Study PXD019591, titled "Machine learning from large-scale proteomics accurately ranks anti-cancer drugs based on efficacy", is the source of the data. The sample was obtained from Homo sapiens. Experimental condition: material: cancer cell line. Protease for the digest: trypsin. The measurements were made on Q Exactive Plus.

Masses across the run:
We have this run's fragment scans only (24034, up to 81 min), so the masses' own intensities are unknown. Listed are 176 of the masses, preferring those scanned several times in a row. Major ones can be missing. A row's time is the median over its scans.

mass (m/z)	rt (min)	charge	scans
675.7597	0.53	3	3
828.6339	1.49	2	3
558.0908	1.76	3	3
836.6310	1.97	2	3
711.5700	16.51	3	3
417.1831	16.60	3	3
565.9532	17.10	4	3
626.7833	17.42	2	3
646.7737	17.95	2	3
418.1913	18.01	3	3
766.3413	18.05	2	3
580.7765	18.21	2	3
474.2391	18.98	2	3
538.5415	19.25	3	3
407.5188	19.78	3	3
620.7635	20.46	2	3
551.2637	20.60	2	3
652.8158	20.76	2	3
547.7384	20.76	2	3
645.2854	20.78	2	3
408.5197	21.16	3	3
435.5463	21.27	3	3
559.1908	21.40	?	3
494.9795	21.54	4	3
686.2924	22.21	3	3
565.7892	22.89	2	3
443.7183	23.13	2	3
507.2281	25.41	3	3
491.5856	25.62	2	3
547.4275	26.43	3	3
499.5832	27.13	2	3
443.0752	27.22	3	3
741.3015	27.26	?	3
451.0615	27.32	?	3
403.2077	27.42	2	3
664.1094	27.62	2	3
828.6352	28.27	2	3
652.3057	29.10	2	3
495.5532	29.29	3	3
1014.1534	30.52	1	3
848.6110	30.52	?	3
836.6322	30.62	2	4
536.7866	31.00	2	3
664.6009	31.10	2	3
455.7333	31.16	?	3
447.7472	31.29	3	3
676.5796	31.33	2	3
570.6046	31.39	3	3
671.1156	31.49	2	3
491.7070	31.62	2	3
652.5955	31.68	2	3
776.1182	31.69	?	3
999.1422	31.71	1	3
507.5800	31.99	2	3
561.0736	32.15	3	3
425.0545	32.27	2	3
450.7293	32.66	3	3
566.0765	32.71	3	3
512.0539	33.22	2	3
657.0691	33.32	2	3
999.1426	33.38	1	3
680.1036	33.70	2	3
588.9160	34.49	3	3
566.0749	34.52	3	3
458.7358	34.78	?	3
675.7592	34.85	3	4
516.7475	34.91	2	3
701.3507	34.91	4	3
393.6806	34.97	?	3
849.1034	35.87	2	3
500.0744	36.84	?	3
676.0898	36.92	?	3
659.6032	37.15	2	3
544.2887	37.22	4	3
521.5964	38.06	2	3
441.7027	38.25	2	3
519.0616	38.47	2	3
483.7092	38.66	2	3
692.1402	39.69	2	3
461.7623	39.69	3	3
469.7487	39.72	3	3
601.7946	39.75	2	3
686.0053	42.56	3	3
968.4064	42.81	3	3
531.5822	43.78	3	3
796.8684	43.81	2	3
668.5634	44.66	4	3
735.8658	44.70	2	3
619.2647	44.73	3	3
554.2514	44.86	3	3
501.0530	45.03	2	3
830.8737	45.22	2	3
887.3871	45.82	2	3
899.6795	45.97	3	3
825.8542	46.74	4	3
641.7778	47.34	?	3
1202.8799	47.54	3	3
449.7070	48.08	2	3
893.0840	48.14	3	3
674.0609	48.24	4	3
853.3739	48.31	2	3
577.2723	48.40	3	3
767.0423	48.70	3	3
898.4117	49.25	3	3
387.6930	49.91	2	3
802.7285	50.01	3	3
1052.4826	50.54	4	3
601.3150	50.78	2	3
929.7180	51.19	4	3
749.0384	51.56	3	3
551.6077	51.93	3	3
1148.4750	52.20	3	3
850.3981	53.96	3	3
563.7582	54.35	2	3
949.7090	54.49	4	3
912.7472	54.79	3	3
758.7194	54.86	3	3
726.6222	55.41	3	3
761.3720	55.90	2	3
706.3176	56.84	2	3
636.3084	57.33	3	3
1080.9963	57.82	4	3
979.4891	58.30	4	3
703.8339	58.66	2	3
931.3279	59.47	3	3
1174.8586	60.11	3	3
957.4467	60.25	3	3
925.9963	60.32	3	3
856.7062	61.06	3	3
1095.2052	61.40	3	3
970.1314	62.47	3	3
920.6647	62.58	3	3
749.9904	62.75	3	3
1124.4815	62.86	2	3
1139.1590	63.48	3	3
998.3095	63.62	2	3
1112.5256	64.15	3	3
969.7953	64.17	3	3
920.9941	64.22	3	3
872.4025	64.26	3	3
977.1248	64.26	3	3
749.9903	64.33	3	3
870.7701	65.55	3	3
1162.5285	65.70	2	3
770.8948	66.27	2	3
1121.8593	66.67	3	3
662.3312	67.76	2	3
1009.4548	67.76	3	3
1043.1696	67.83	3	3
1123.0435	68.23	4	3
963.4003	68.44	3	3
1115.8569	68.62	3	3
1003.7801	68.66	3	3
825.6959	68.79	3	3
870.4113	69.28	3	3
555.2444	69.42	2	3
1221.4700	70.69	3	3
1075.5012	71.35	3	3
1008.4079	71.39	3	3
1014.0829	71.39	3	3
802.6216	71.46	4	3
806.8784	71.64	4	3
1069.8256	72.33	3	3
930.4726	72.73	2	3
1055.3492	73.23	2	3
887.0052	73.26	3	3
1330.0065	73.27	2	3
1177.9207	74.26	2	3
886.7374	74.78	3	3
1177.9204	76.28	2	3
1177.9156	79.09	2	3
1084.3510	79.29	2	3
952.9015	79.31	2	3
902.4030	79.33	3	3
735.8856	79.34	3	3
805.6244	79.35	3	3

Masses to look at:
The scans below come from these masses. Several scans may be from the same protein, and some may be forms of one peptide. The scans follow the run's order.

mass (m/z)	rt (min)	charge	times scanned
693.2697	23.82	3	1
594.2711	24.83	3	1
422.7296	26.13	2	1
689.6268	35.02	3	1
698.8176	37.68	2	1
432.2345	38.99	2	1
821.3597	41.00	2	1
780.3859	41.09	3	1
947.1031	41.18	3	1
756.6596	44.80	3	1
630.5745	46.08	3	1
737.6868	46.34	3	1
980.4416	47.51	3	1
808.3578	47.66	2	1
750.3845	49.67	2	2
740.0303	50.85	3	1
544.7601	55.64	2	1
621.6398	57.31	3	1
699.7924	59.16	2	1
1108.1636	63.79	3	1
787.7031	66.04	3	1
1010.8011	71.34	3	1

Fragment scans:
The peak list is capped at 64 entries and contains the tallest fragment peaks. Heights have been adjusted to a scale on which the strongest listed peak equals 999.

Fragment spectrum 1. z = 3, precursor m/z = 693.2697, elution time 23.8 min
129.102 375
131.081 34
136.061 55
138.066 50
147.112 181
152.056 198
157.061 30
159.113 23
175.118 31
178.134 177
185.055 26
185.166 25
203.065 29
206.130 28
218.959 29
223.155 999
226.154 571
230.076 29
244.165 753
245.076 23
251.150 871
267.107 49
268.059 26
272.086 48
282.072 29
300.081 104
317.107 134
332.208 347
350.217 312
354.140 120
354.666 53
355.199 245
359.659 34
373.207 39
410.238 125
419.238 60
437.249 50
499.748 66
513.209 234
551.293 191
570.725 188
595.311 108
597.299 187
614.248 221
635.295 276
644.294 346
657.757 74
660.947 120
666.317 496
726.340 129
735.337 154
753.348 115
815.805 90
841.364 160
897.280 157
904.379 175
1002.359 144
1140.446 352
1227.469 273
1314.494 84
Fragment assignments:
- y1, 147.112
- y2, 244.165
- y3, 373.207
- y5, 597.299
- y6, 726.340
- y7, 841.364
- b2, 251.150
- b3, 350.217
- b4, 437.249
- b5, 551.293
- b6, 666.317
- b7, 753.348
- y1-H2O, 129.102
- y2-H2O, 226.154
- y3-H2O, 355.199
- y6-H2O^2+, 354.666
- y9-H3PO4^2+, 513.209
- y10-H3PO4, 1140.446
- y10-H3PO4^2+, 570.725
- y11-H3PO4, 1227.469
- y12-H3PO4, 1314.494
- y12-H3PO4^2+, 657.757
- y15-H3PO4^2+, 815.805
- b3-H2O, 332.208
- b4-H2O, 419.238
- b7-H2O, 735.337
- a2, 223.155
- int DS-H2O, 185.055
- int DS, 203.065
- int ND, 230.076
- int DE, 245.076
- int HE, 267.107
- int SND, 317.107
- int ESH, 354.140
Proposed sequence: HIVSNDSSDS[Phospho]DDESHEPK
Assignment confidence: 98%
Source protein: Cytosolic phospholipase A2 (PLA2G4A, P47712)

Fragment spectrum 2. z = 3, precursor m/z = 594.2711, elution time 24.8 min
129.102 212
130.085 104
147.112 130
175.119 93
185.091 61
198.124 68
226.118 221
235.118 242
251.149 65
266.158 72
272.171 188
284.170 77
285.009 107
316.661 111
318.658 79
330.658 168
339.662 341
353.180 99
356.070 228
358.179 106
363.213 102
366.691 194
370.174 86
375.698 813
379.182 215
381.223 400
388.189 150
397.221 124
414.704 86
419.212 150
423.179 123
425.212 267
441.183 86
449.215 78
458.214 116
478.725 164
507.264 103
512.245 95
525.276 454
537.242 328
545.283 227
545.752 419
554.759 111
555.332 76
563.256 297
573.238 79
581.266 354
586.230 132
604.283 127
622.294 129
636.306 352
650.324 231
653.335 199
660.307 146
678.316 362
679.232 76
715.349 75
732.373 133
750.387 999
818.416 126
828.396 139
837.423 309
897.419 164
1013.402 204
Fragment assignments:
- y1, 147.112
- y2, 284.170
- y3, 381.223
- y5, 525.276
- y6, 653.335
- y7, 750.387
- y7^2+, 375.698
- y8, 837.423
- y8^2+, 419.212
- b4, 425.212
- b5, 512.245
- y1-H2O, 129.102
- y1-NH3, 130.085
- y2-H2O, 266.158
- y3-H2O, 363.213
- y4-NH3^2+, 226.118
- y5-H2O, 507.264
- y6-NH3, 636.306
- y6-NH3^2+, 318.658
- y7-H2O, 732.373
- y7-H2O^2+, 366.691
- b6-H3PO4, 581.266
- b7-H3PO4, 678.316
- b7-H3PO4^2+, 339.662
- b8-H3PO4^2+, 388.189
- b10-H2O, 1013.402
- a4, 397.221
- int SP, 185.091
- int PH, 235.118
- int LH, 251.149
- int PPAS, 353.180
- int PQGSPH, 604.283
Proposed sequence: SSLHSS[Phospho]PPASPQGSPHK
Assignment confidence: 98%
Source protein: Rap guanine nucleotide exchange factor 6 (RAPGEF6, Q8TEU7)

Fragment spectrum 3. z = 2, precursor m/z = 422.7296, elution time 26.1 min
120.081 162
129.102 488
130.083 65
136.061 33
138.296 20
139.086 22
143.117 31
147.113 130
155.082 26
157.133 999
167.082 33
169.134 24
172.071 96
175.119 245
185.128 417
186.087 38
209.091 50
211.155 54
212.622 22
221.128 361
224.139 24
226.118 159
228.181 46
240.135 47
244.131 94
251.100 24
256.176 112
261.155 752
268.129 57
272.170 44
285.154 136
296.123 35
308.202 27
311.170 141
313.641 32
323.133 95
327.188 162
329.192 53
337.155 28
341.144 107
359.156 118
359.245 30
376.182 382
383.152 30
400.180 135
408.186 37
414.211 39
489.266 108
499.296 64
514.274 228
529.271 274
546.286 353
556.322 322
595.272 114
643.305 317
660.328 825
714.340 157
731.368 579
Fragment assignments:
- y1, 147.113
- y2, 261.155
- y3, 376.182
- y4, 489.266
- y5, 546.286
- y6, 660.328
- y7, 731.368
- b2, 185.128
- y1-H2O, 129.102
- y2-NH3, 244.131
- y3-NH3, 359.156
- y6-NH3, 643.305
- y7-NH3, 714.340
- a2, 157.133
- prec-NH3^2+, 414.211
- int NG, 172.071
- int AN, 186.087
- int NGL, 285.154
- int NGLD, 400.180
Proposed sequence: LANGLDNK
Assignment confidence: 99%
Source protein: Small ribosomal subunit protein uS13 (RPS18, P62269)

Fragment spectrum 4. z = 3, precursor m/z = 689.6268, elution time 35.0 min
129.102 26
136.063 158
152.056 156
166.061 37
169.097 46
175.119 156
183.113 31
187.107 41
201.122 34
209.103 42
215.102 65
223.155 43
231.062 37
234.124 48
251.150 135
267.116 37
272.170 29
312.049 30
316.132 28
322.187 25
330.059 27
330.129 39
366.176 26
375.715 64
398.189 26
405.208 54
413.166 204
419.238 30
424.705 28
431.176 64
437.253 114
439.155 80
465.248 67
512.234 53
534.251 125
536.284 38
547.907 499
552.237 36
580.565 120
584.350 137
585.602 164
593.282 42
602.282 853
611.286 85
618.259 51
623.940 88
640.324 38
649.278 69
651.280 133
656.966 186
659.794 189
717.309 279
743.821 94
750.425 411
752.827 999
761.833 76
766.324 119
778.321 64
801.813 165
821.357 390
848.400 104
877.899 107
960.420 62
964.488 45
Fragment assignments:
- y1, 175.119
- y3, 405.208
- y4, 534.251
- y5, 649.278
- y6, 778.321
- y10^2+, 651.280
- y13^2+, 801.813
- y14^3+, 580.565
- y15^3+, 618.259
- b2, 215.102
- b4, 465.248
- b5, 536.284
- b7, 766.324
- y5-H2O^2+, 316.132
- y8-H3PO4, 960.420
- y10-H3PO4^2+, 602.282
- y11-H3PO4^2+, 659.794
- y12-H3PO4^2+, 717.309
- y13-H3PO4^2+, 752.827
- y14-H3PO4^2+, 821.357
- y15-H3PO4^2+, 877.899
- a2, 187.107
- a4, 437.253
- prec-H3PO4^3+, 656.966
- int HA, 209.103
- int LH-CO, 223.155
- int DD, 231.062
- int LH, 251.150
- int LHA, 322.187
- int DLH, 366.176
- int HADD, 439.155
Proposed sequence: VDLHADDSRIS[Phospho]EDETER
Assignment confidence: 85%
Could also be: VDLHADDS[Phospho]RISEDETER (prob. 15%)
Source protein: Apoptotic chromatin condensation inducer in the nucleus (ACIN1, Q9UKV3)

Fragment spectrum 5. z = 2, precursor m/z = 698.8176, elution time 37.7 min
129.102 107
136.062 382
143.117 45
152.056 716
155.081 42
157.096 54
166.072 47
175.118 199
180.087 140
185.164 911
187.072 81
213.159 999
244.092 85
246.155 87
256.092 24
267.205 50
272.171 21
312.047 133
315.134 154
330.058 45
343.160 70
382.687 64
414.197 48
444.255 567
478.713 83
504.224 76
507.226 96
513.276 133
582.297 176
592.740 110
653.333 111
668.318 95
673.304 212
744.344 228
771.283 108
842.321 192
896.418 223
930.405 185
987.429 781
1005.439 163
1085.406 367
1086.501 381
Fragment assignments:
- y1, 175.118
- y2, 246.155
- y4, 444.255
- y6, 771.283
- y7, 842.321
- y10, 1085.406
- y11^2+, 592.740
- b2, 213.159
- y5-H3PO4, 513.276
- y6-H3PO4, 673.304
- y7-H3PO4, 744.344
- y9-H3PO4, 930.405
- y10-H3PO4, 987.429
- y11-H3PO4, 1086.501
- a2, 185.164
- int VG-CO, 129.102
- int VG, 157.096
- int GE, 187.072
- int GGE, 244.092
- int VGGE, 343.160
Proposed sequence: VLVGGEAC[Carbamidomethyl]S[Phospho]PTAR
Assignment confidence: 99%
Source protein: TBC1 domain family member 9B (TBC1D9B, Q66K14)

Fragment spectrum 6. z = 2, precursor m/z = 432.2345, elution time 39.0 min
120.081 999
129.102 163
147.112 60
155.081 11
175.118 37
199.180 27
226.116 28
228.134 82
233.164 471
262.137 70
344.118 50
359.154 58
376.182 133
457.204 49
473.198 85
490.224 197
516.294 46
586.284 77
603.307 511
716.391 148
Fragment assignments:
- y1, 147.112
- y2, 262.137
- y3, 376.182
- y4, 490.224
- y5, 603.307
- y6, 716.391
- y1-H2O, 129.102
- y3-NH3, 359.154
- y4-NH3, 473.198
- y5-NH3, 586.284
- a2, 233.164
- int LN, 228.134
- int NND, 344.118
- int LNND, 457.204
- imm(F), 120.081
Proposed sequence: FLLNNDK
Assignment confidence: 98%
Source protein: AP-1 complex subunit gamma-1 (AP1G1, O43747)

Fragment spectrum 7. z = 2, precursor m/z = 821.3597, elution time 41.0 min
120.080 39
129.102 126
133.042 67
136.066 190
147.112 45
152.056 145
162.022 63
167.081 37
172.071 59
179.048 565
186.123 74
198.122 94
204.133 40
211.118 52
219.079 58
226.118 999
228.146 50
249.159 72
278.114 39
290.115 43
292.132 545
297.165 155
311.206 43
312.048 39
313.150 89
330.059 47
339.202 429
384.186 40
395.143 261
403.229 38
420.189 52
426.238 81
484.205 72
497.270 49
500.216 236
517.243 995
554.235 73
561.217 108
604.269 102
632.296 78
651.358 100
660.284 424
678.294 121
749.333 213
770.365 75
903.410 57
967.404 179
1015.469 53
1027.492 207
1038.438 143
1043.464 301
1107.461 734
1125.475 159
Fragment assignments:
- y1, 179.048
- y2, 292.132
- y3, 420.189
- y4, 517.243
- y5, 604.269
- b2, 228.146
- b3, 395.143
- b6, 678.294
- b7, 749.333
- b9, 967.404
- b9^2+, 484.205
- b10, 1038.438
- b11, 1125.475
- y4-NH3, 500.216
- b2-NH3, 211.118
- b3-H3PO4, 297.165
- b5-H2O, 561.217
- b6-H2O, 660.284
- b7-H3PO4, 651.358
- b9-CH4SO, 903.410
- b11-H3PO4, 1027.492
- b11-H2O, 1107.461
- b11-H2O^2+, 554.235
- int PQ-CO, 198.122
- int AM[Oxidation], 219.079
- int PQ, 226.118
- int AAM[Oxidation], 290.115
- int SPQ, 313.150
- int PQL, 339.202
- int ASPQ, 384.186
- imm(C(cam)), 133.042
Proposed sequence: ARS[Phospho]PSVAAM[Oxidation]ASPQLC[Carbamidomethyl]
Assignment confidence: 99%
Source protein: Isoform 2 of 3-mercaptopyruvate sulfurtransferase (MPST, P25325-2)

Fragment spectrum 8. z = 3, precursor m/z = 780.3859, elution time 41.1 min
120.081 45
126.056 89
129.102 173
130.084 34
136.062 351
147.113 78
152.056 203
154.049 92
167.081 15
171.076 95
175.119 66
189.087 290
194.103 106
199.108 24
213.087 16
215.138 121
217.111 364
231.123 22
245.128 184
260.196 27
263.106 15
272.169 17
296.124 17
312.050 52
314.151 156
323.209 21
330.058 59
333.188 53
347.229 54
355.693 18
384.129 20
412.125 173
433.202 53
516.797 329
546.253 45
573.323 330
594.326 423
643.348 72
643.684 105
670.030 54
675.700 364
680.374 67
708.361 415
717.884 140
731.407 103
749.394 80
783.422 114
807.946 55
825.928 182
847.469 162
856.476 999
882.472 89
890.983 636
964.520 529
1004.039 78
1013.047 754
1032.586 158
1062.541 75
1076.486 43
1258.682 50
Fragment assignments:
- y1, 147.113
- y2, 260.196
- y3, 347.229
- y5, 573.323
- y6^2+, 355.693
- y9, 1032.586
- y9^2+, 516.797
- y11, 1258.682
- y14^2+, 807.946
- y15^2+, 856.476
- y18^3+, 708.361
- y1-H2O, 129.102
- y1-NH3, 130.084
- y15-H2O^2+, 847.469
- y16-H3PO4^2+, 890.983
- y17-H3PO4^2+, 964.520
- y18-H3PO4^2+, 1013.047
- b3-H2O, 296.124
- a2, 189.087
- int PF, 245.128
- int PPK, 323.209
- int PFS[Phospho], 412.125
- int PSLRPE, 680.374
- imm(F), 120.081
Proposed sequence: SEPFS[Phospho]PSLRPEPPKHPESIK
Assignment confidence: 98%
Source protein: Bromodomain-containing protein 4 (BRD4, O60885)

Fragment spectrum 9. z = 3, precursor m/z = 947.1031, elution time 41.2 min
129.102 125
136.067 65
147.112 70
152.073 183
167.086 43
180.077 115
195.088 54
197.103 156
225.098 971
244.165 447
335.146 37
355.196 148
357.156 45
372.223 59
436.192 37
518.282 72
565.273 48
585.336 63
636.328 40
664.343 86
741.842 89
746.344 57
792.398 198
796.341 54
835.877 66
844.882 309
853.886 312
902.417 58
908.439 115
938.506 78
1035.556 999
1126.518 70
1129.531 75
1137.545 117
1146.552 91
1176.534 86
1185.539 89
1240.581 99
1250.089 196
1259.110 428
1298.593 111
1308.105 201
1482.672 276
Fragment assignments:
- y1, 147.112
- y2, 244.165
- y3, 372.223
- y5, 585.336
- y8, 938.506
- y9, 1035.556
- y9^2+, 518.282
- y22^2+, 1308.105
- b2, 225.098
- b7, 796.341
- y1-H2O, 129.102
- y3-NH3, 355.196
- y10-NH3, 1185.539
- y20-H3PO4^2+, 1146.552
- y22-H3PO4^2+, 1259.110
- b13-H2O^2+, 746.344
- b15-H3PO4^2+, 853.886
- b16-H3PO4^2+, 902.417
- a2, 197.103
- int PQM, 357.156
- int PPQQN, 565.273
- int PPQQNV, 664.343
Proposed sequence: HSPQMSQFQSLTHQS[Phospho]PPQQNVQPK
Assignment confidence: 35%
Could also be: HSPQMSQFQS[Phospho]LTHQSPPQQNVQPK (prob. 30%); HSPQMSQFQSLT[Phospho]HQSPPQQNVQPK (prob. 20%); anything else (prob. 15%)
Source protein: Bromodomain-containing protein 4 (BRD4, O60885)

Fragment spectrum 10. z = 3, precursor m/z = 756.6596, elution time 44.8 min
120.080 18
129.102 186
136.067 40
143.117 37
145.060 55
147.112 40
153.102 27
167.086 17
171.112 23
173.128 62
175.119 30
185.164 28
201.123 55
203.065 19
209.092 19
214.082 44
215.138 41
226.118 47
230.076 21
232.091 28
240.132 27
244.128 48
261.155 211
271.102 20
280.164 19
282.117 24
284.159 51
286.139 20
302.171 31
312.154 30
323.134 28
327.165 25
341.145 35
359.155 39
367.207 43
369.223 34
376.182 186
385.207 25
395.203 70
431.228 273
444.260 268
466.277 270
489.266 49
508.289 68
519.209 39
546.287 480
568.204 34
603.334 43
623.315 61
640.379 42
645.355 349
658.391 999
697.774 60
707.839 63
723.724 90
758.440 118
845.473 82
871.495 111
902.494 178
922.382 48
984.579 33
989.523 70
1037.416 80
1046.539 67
Fragment assignments:
- y1, 147.112
- y2, 261.155
- y3, 376.182
- y4, 489.266
- y5, 546.287
- y6, 645.355
- y7, 758.440
- y8, 845.473
- y9, 902.494
- y10, 989.523
- y11, 1046.539
- b2, 201.123
- b4, 395.203
- b5, 508.289
- b6, 623.315
- b10^2+, 568.204
- y1-H2O, 129.102
- y2-NH3, 244.128
- y3-NH3, 359.155
- b3-H2O, 240.132
- b9-H3PO4, 922.382
- b10-H3PO4, 1037.416
- b10-H3PO4^2+, 519.209
- a2, 173.128
- a4, 367.207
- int GI-CO, 143.117
- int SG, 145.060
- int GI, 171.112
- int DS, 203.065
- int SGS-H2O, 214.082
- int DN, 230.076
- int SGS, 232.091
- int SGH, 282.117
- int GID, 286.139
- int VGID, 385.207
Proposed sequence: ISGHLDS[Phospho]DDDSGSGSLVGIDNK
Assignment confidence: 98%
Source protein: TSC22 domain family protein 4 (TSC22D4, Q9Y3Q8)

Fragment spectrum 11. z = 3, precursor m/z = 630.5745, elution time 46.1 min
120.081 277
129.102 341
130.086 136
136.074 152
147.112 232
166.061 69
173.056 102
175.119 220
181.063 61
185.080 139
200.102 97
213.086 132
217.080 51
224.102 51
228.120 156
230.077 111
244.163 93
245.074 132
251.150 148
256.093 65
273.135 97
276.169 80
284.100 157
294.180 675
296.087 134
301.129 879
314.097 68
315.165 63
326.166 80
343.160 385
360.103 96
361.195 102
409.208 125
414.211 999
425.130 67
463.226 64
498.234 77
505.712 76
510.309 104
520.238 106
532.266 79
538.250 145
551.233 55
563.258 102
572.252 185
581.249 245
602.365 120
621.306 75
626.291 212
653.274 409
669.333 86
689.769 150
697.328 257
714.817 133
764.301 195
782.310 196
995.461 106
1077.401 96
Fragment assignments:
- y1, 147.112
- y2, 294.180
- y3, 409.208
- y4, 538.250
- y5, 653.274
- y6, 782.310
- b2, 301.129
- b3, 414.211
- b5, 626.291
- b6, 697.328
- y1-H2O, 129.102
- y1-NH3, 130.086
- y2-H2O, 276.169
- y4-H2O, 520.238
- y6-H2O, 764.301
- y12-H3PO4^2+, 689.769
- b9-H3PO4^2+, 505.712
- a2, 273.135
- a6, 669.333
- int PD, 213.086
- int DE-CO, 217.080
- int DE, 245.074
- int HL, 251.150
- int DED, 360.103
- int HLPD, 463.226
- imm(F), 120.081
- imm(Y), 136.074
Proposed sequence: YHLPDAES[Phospho]DEDEDFK
Assignment confidence: 99%
Source protein: Septin-2 (SEPTIN2, Q15019)

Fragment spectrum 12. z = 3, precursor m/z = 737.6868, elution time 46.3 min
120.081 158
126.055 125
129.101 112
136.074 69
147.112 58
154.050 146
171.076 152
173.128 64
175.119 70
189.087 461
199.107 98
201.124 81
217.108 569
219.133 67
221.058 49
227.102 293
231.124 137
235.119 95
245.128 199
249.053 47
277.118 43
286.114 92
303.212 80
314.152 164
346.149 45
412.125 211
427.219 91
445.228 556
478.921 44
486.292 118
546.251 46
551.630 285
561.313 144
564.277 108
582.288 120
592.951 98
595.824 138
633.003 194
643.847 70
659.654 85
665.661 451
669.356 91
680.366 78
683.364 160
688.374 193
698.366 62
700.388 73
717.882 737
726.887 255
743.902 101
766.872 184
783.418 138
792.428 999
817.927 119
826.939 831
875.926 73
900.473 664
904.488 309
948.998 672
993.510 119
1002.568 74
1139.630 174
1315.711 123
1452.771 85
Relative to scan 8, this peptide measures about 128.10 Da lighter. Moved by the same mass, divided by the ion's charge: that scan's y3 to 219.133 (y2 here), y5 to 445.228 (y4 here), y9 to 904.488 (y8 here), y14^2+ to 743.902 (y13^2+ here), y15^2+ to 792.428 (y14^2+ here).
Fragment assignments:
- y2, 219.133
- y4, 445.228
- y5, 582.288
- y8, 904.488
- y11^2+, 643.847
- y12^2+, 700.388
- y13^2+, 743.902
- y14^2+, 792.428
- y15^2+, 875.926
- y17^3+, 665.661
- y2-H2O, 201.124
- y4-H2O, 427.219
- y5-H2O, 564.277
- y14-H2O^2+, 783.418
- y15-H3PO4^2+, 826.939
- y16-H3PO4^2+, 900.473
- y17-H3PO4^2+, 948.998
- a2, 189.087
- int EP-CO, 199.107
- int EP, 227.102
- int HP, 235.119
- int PF, 245.128
- int PFS[Phospho], 412.125
- imm(F), 120.081
Proposed sequence: SEPFS[Phospho]PSLRPEPPKHPESI
Assignment confidence: 98%
Source protein: Bromodomain-containing protein 4 (BRD4, O60885)

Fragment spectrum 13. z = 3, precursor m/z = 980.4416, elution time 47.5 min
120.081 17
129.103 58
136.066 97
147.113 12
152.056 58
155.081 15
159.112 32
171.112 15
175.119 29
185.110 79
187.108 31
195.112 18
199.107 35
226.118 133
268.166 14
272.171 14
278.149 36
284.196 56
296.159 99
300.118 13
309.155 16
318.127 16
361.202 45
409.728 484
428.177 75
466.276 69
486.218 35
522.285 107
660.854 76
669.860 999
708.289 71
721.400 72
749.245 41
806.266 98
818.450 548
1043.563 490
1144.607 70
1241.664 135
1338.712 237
Fragment assignments:
- y1, 175.119
- y2, 272.171
- y4, 466.276
- y7, 721.400
- y7^2+, 361.202
- y8, 818.450
- y8^2+, 409.728
- y10, 1043.563
- y10^2+, 522.285
- y11, 1144.607
- y12, 1241.664
- y13, 1338.712
- y13^2+, 669.860
- b2, 187.108
- y13-H2O^2+, 660.854
- b5-H2O, 486.218
- a2, 159.112
- int GP, 155.081
- int PT-CO, 171.112
- int PP, 195.112
- int PT, 199.107
- int PQ, 226.118
- int PPT-H2O, 278.149
- int PPT, 296.159
- int SDP, 300.118
- int TTD, 318.127
- int PGASD, 428.177
Proposed sequence: SVTTDYEGPGS[Phospho]PGASDPPTPQPPTGPPPR
Assignment confidence: 50%
Could also be: SVTTDY[Phospho]EGPGSPGASDPPTPQPPTGPPPR (prob. 10%); SVTTDYEGPGSPGAS[Phospho]DPPTPQPPTGPPPR (prob. 10%); SVT[Phospho]TDYEGPGSPGASDPPTPQPPTGPPPR (prob. 5%); anything else (prob. 25%)
Source protein: TSC22 domain family protein 4 (TSC22D4, Q9Y3Q8), if the peptide is right

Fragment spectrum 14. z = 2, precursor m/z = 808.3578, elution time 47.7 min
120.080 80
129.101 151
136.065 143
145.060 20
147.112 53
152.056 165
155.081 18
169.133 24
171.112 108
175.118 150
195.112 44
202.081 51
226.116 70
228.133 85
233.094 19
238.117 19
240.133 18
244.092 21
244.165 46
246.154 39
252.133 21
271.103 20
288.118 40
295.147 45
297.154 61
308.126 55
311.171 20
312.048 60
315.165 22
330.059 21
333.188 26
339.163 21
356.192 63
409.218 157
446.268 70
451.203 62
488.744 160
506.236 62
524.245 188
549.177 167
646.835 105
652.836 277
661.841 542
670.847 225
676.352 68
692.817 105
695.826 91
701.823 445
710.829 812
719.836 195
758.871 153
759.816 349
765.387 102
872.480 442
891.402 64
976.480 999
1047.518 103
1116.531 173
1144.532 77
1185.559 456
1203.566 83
Fragment assignments:
- y1, 175.118
- y2, 246.154
- y3, 409.218
- y4, 524.245
- y6, 765.387
- y8, 976.480
- y8^2+, 488.744
- y9, 1047.518
- b2, 171.112
- b3, 228.133
- b4, 315.165
- y4-H2O, 506.236
- y10-H3PO4, 1116.531
- y11-H3PO4, 1203.566
- b4-H2O, 297.154
- int GGS, 202.081
- int NLQ, 356.192
Proposed sequence: LGGSSS[Phospho]APNLQDYAR
Assignment confidence: 95%
Could also be: LGGSS[Phospho]SAPNLQDYAR (prob. 5%)
Source protein: Inositol hexakisphosphate and diphosphoinositol-pentakisphosphate kinase 2 (PPIP5K2, O43314) (or a close relative)

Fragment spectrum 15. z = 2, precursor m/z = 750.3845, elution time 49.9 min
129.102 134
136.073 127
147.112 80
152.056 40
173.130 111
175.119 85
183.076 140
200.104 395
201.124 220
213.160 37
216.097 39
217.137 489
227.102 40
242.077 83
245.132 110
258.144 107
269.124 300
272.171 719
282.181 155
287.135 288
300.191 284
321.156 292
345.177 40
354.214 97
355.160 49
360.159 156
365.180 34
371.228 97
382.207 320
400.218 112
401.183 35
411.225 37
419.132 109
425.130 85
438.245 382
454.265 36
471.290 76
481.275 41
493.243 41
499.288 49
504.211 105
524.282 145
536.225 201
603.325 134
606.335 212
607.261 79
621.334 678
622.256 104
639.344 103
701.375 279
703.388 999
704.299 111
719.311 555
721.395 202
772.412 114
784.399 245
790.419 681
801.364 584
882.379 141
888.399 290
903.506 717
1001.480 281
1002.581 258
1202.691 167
Fragment assignments:
- y1, 175.119
- y2, 272.171
- y4, 536.225
- y5, 607.261
- y7, 801.364
- y7^2+, 401.183
- y8, 888.399
- y9, 1001.480
- b2, 200.104
- b3, 287.135
- b4, 400.218
- b5, 499.288
- y4-H3PO4, 438.245
- y6-H3PO4, 606.335
- y7-H3PO4, 703.388
- y8-H3PO4, 790.419
- y9-H3PO4, 903.506
- y10-H3PO4, 1002.581
- y12-H3PO4, 1202.691
- b2-NH3, 183.076
- b3-H2O, 269.124
- b4-H2O, 382.207
- b5-H2O, 481.275
- a5, 471.290
- int SL-CO, 173.130
- int SL, 201.124
- int LV, 213.160
- int QS, 216.097
- int SLV-H2O, 282.181
- int SLV, 300.191
Proposed sequence: AQSLVISPPAPS[Phospho]PR
Assignment confidence: 99%
Source protein: Proliferation marker protein Ki-67 (MKI67, P46013)

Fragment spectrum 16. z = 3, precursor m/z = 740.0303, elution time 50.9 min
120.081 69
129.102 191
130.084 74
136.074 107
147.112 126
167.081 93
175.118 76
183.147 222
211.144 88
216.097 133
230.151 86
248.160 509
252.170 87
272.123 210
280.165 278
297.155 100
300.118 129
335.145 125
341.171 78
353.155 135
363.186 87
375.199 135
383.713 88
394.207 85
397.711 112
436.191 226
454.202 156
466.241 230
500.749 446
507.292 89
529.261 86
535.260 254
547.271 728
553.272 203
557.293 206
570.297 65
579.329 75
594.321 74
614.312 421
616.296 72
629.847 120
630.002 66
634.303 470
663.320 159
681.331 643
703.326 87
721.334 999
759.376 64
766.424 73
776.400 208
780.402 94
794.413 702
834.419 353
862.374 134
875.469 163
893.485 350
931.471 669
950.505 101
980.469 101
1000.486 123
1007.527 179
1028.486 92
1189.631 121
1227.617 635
Fragment assignments:
- y1, 147.112
- y2, 248.160
- y3, 363.186
- y5, 547.271
- y6, 634.303
- y7, 721.334
- y8, 834.419
- y9, 931.471
- y9^2+, 466.241
- b2, 216.097
- b3, 353.155
- b4, 454.202
- b5, 553.272
- b6, 681.331
- b6^2+, 341.171
- b7, 794.413
- b7^2+, 397.711
- b8, 893.485
- b9, 950.505
- b10, 1007.527
- y1-H2O, 129.102
- y1-NH3, 130.084
- y2-H2O, 230.151
- y5-H2O, 529.261
- y6-H2O, 616.296
- y7-H2O, 703.326
- y10-H3PO4, 1000.486
- y10-H3PO4^2+, 500.749
- y11-H3PO4^2+, 557.293
- y13-H3PO4, 1227.617
- y13-H3PO4^2+, 614.312
- b3-H2O, 335.145
- b4-H2O, 436.191
- b5-H2O, 535.260
- b6-H2O, 663.320
- b7-H2O, 776.400
- b8-H2O, 875.469
- b12-H3PO4, 1189.631
- a7, 766.424
- int PL, 211.144
- int SSP, 272.123
- int PSD, 300.118
Proposed sequence: SQHTVQLVGGLS[Phospho]PLSSPSDTK
Assignment confidence: 99%
Source protein: Apoptotic chromatin condensation inducer in the nucleus (ACIN1, Q9UKV3)

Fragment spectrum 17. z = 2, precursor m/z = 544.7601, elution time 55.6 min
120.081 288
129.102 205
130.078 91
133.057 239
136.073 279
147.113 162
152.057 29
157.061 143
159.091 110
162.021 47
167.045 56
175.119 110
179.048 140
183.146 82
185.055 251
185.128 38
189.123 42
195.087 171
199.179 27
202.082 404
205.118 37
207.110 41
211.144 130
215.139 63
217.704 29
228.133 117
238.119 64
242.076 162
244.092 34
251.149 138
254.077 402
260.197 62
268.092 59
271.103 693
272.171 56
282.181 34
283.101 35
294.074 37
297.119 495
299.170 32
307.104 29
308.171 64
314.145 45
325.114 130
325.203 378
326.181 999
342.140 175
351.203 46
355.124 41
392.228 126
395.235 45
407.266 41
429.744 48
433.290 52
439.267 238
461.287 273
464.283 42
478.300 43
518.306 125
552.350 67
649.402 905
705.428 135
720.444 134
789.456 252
Fragment assignments:
- y2, 189.123
- y3, 326.181
- y4, 439.267
- y5, 552.350
- y6, 649.402
- y6^2+, 325.203
- y7, 720.444
- b2, 202.082
- y3-H2O, 308.171
- y8-H3PO4, 789.456
- y8-H3PO4^2+, 395.235
- b2-NH3, 185.055
- b3-H3PO4, 271.103
- b4-H3PO4, 342.140
- int HG, 195.087
- int PL, 211.144
- int IH, 251.149
- int APL, 282.181
- int PLIH, 461.287
- int PLIHG, 518.306
Proposed sequence: SNS[Phospho]APLIHGL
Assignment confidence: 99%
Source protein: PPP2R1A-PPP2R2A-interacting phosphatase regulator 1 (PABIR1, Q96E09)

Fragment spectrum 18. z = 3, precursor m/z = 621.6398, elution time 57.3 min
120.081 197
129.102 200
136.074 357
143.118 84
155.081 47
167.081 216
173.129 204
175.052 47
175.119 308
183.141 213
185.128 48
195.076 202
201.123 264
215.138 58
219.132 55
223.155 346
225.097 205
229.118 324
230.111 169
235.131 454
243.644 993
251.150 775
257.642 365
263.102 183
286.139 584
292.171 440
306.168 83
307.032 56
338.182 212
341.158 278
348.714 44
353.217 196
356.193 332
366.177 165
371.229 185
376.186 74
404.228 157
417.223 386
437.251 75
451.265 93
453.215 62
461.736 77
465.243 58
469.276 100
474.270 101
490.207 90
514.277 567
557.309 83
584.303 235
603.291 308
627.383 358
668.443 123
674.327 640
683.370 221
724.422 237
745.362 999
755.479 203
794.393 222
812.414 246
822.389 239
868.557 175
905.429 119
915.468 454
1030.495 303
Fragment assignments:
- y2, 219.132
- y3, 356.193
- y4, 469.276
- y5, 584.303
- y6, 683.370
- y7, 812.414
- b2, 251.150
- b7, 822.389
- y2-H2O, 201.123
- y3-H2O, 338.182
- y4-H2O, 451.265
- y8-H2O^2+, 461.736
- b4-H3PO4, 417.223
- b5-H3PO4, 514.277
- b5-H3PO4^2+, 257.642
- b6-H3PO4^2+, 306.168
- b8-H2O, 905.429
- b8-H2O^2+, 453.215
- b13-H2O^2+, 745.362
- a2, 223.155
- a7, 794.393
- int DLH, 366.177
- int VDLH, 465.243
Proposed sequence: HLPS[Phospho]PPLTQEVDLHSI
Assignment confidence: 99%
Source protein: Son of sevenless homolog 1 (SOS1, Q07889)

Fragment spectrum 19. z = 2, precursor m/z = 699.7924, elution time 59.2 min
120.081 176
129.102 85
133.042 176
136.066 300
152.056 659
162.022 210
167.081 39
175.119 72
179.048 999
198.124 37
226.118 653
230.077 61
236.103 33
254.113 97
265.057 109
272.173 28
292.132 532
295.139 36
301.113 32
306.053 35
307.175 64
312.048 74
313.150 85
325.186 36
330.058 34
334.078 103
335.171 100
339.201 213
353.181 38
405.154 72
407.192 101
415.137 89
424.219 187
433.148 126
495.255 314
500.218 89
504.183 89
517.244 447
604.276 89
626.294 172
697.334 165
Compared with scan 7, this peptide measures about 243.13 Da lighter. The peaks in common include that scan's y1, y2, y4 and y5.
Fragment assignments:
- y1, 179.048
- y2, 292.132
- y4, 517.244
- y5, 604.276
- b2, 265.057
- y4-NH3, 500.218
- b2-H3PO4, 167.081
- b3-H3PO4, 254.113
- b3-H2O, 334.078
- b4-H3PO4, 353.181
- b4-H2O, 433.148
- b5-H3PO4, 424.219
- b5-H2O, 504.183
- b6-H3PO4, 495.255
- b7-H3PO4, 626.294
- b8-H3PO4, 697.334
- int PQ-CO, 198.124
- int PQ, 226.118
- int SPQ-H2O, 295.139
- int SPQ, 313.150
- int PQL, 339.201
- imm(C(cam)), 133.042
Proposed sequence: S[Phospho]PSVAAMASPQLC[Carbamidomethyl]
Assignment confidence: 98%
Source protein: Isoform 2 of 3-mercaptopyruvate sulfurtransferase (MPST, P25325-2)

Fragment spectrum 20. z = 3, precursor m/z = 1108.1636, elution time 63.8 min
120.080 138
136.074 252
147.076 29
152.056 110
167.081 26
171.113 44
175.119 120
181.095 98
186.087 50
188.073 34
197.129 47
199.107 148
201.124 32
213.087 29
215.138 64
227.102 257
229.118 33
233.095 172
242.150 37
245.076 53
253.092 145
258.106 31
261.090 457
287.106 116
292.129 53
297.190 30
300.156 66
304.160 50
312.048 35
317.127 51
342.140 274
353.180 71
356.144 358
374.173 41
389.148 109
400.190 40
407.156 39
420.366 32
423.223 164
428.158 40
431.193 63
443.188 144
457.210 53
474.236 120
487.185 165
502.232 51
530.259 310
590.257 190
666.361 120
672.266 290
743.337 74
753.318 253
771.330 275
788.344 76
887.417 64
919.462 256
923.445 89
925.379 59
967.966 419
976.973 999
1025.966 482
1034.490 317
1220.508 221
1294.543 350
Fragment assignments:
- y3, 342.140
- y4, 443.188
- y5, 590.257
- y6, 753.318
- y9, 1034.490
- y18^2+, 1025.966
- b2, 261.090
- b3, 374.173
- b4, 431.193
- b5, 502.232
- y18-H3PO4^2+, 976.973
- a2, 233.095
- a5, 474.236
- int LG, 171.113
- int GQ, 186.087
- int VP, 197.129
- int PE-CO, 199.107
- int LD-CO, 201.124
- int PE, 227.102
- int LD, 229.118
- int LGA, 242.150
- int HD, 253.092
- int ELG, 300.156
- int MGQ, 317.127
- int PEE, 356.144
- int PPLD, 423.223
- int PEEM, 487.185
- int PEEMGQ, 672.266
- imm(F), 120.080
- imm(Y), 136.074
Proposed sequence: MELGAPEEMGQVPPLDSRPSS[Phospho]PALYFTHDA
Assignment confidence: 60%
Could also be: MELGAPEEMGQVPPLDSRPS[Phospho]SPALYFTHDA (prob. 15%); MELGAPEEMGQVPPLDS[Phospho]RPSSPALYFTHDA (prob. 10%)
Source protein: TSC22 domain family protein 4 (TSC22D4, Q9Y3Q8)

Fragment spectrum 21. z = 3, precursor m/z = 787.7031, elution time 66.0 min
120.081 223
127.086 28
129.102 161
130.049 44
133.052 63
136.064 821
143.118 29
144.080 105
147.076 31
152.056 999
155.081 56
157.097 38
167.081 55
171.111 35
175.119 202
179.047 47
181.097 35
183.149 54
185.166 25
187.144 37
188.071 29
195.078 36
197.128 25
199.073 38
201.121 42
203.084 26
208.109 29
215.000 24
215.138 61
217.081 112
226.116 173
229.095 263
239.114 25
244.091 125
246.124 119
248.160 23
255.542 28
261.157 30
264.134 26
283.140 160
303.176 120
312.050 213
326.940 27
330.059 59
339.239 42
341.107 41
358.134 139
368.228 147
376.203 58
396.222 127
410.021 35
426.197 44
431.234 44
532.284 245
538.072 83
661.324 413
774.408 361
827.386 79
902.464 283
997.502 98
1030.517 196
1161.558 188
Fragment assignments:
- y1, 175.119
- y2, 303.176
- y3, 431.234
- y4, 532.284
- y5, 661.324
- y6, 774.408
- y7, 902.464
- y8, 1030.517
- y9, 1161.558
- b2, 229.095
- b3, 358.134
- b7, 827.386
- b3-NH3, 341.107
Proposed sequence: NNEIDQLMNQMQQIETQQR
Assignment confidence: 99%
Source protein: Structural maintenance of chromosomes protein 3 (SMC3, Q9UQE7)

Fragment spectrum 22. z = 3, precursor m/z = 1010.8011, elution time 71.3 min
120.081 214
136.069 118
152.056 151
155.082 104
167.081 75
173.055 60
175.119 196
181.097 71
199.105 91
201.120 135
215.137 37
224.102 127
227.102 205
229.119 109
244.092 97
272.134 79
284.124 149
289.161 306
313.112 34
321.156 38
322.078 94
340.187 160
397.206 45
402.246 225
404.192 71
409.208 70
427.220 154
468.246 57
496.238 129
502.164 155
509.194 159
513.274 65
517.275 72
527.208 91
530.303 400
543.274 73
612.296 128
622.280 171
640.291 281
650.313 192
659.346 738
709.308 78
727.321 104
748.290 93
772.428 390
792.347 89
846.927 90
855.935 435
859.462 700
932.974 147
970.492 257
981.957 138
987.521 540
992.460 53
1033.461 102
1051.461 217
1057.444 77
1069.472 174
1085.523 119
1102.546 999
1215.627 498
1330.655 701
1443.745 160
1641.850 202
Fragment assignments:
- y1, 175.119
- y2, 289.161
- y3, 402.246
- y4, 530.303
- y5, 659.346
- y6, 772.428
- y7, 859.462
- y8, 987.521
- y9, 1102.546
- y10, 1215.627
- y11, 1330.655
- y12, 1443.745
- y14, 1641.850
- y17^2+, 981.957
- y2-NH3, 272.134
- y4-NH3, 513.274
- y8-NH3, 970.492
- y9-NH3, 1085.523
- y15-H3PO4^2+, 855.935
- y17-H3PO4^2+, 932.974
- b6-NH3, 509.194
- b7-NH3, 622.280
- b8-NH3, 709.308
- b12-NH3, 1051.461
- int GP, 155.082
- int TL, 215.137
- int PE, 227.102
- int LD, 229.119
- int DQ, 244.092
- int GPE, 284.124
- int PGS[Phospho], 322.078
- int PEL, 340.187
- int GPEL, 397.206
- int PELS, 427.220
Proposed sequence: NGAGPELSTGPSPGS[Phospho]PTLDIDQSIEQLNR
Assignment confidence: 98%
Source protein: Tensin-3 (TNS3, Q68CZ2)

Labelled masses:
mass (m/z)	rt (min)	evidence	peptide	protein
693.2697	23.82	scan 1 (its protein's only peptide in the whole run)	HIVSNDSSDS[Phospho]DDESHEPK	PLA2G4A (rests on one peptide)
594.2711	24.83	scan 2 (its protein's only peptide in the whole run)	SSLHSS[Phospho]PPASPQGSPHK	RAPGEF6 (rests on one peptide)
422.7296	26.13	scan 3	LANGLDNK	RPS18
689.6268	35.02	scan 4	VDLHADDSRIS[Phospho]EDETER (site uncertain)	ACIN1
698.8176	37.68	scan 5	VLVGGEAC[Carbamidomethyl]S[Phospho]PTAR	TBC1D9B
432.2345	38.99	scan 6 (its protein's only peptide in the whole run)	FLLNNDK	AP1G1 (rests on one peptide)
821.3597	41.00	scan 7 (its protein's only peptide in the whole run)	ARS[Phospho]PSVAAM[Oxidation]ASPQLC[Carbamidomethyl]	MPST (rests on one peptide)
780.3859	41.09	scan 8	SEPFS[Phospho]PSLRPEPPKHPESIK	BRD4
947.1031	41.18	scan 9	HSPQMSQFQSLTHQS[Phospho]PPQQNVQPK (site uncertain)	BRD4
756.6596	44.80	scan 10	ISGHLDS[Phospho]DDDSGSGSLVGIDNK	TSC22D4
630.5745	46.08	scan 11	YHLPDAES[Phospho]DEDEDFK	SEPTIN2
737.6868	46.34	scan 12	SEPFS[Phospho]PSLRPEPPKHPESI	BRD4
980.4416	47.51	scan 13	SVTTDYEGPGS[Phospho]PGASDPPTPQPPTGPPPR (uncertain)	TSC22D4, if the peptide is right
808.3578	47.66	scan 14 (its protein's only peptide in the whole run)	LGGSSS[Phospho]APNLQDYAR (site uncertain)	PPIP5K2 (or a close relative) (rests on one peptide)
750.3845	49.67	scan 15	AQSLVISPPAPS[Phospho]PR	MKI67
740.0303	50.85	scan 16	SQHTVQLVGGLS[Phospho]PLSSPSDTK	ACIN1
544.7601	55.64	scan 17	SNS[Phospho]APLIHGL	PABIR1
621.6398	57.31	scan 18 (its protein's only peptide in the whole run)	HLPS[Phospho]PPLTQEVDLHSI	SOS1 (rests on one peptide)
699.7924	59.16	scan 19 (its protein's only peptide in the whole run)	S[Phospho]PSVAAMASPQLC[Carbamidomethyl]	MPST (rests on one peptide)
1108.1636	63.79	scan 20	MELGAPEEMGQVPPLDSRPSS[Phospho]PALYFTHDA (site uncertain)	TSC22D4
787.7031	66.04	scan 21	NNEIDQLMNQMQQIETQQR	SMC3
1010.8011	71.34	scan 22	NGAGPELSTGPSPGS[Phospho]PTLDIDQSIEQLNR	TNS3

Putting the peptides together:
- Scans 4 and 16: 2 peptides of Apoptotic chromatin condensation inducer in the nucleus (ACIN1, Q9UKV3). These scans cover residues 467-487 and 888-904 of its 1341 residues.
- Scans 7 and 19: 2 peptides of Isoform 2 of 3-mercaptopyruvate sulfurtransferase (MPST, P25325-2). These scans cover residues 13-27 of its 317 residues.
- Scans 8, 9 and 12: 3 peptides of Bromodomain-containing protein 4 (BRD4, O60885). These scans cover residues 1069-1092 and 1122-1141 of its 1362 residues.
- Scans 10 and 20: 2 peptides of TSC22 domain family protein 4 (TSC22D4, Q9Y3Q8). These scans cover residues 244-273 and 300-321 of its 395 residues. Scan 13 may belong here too.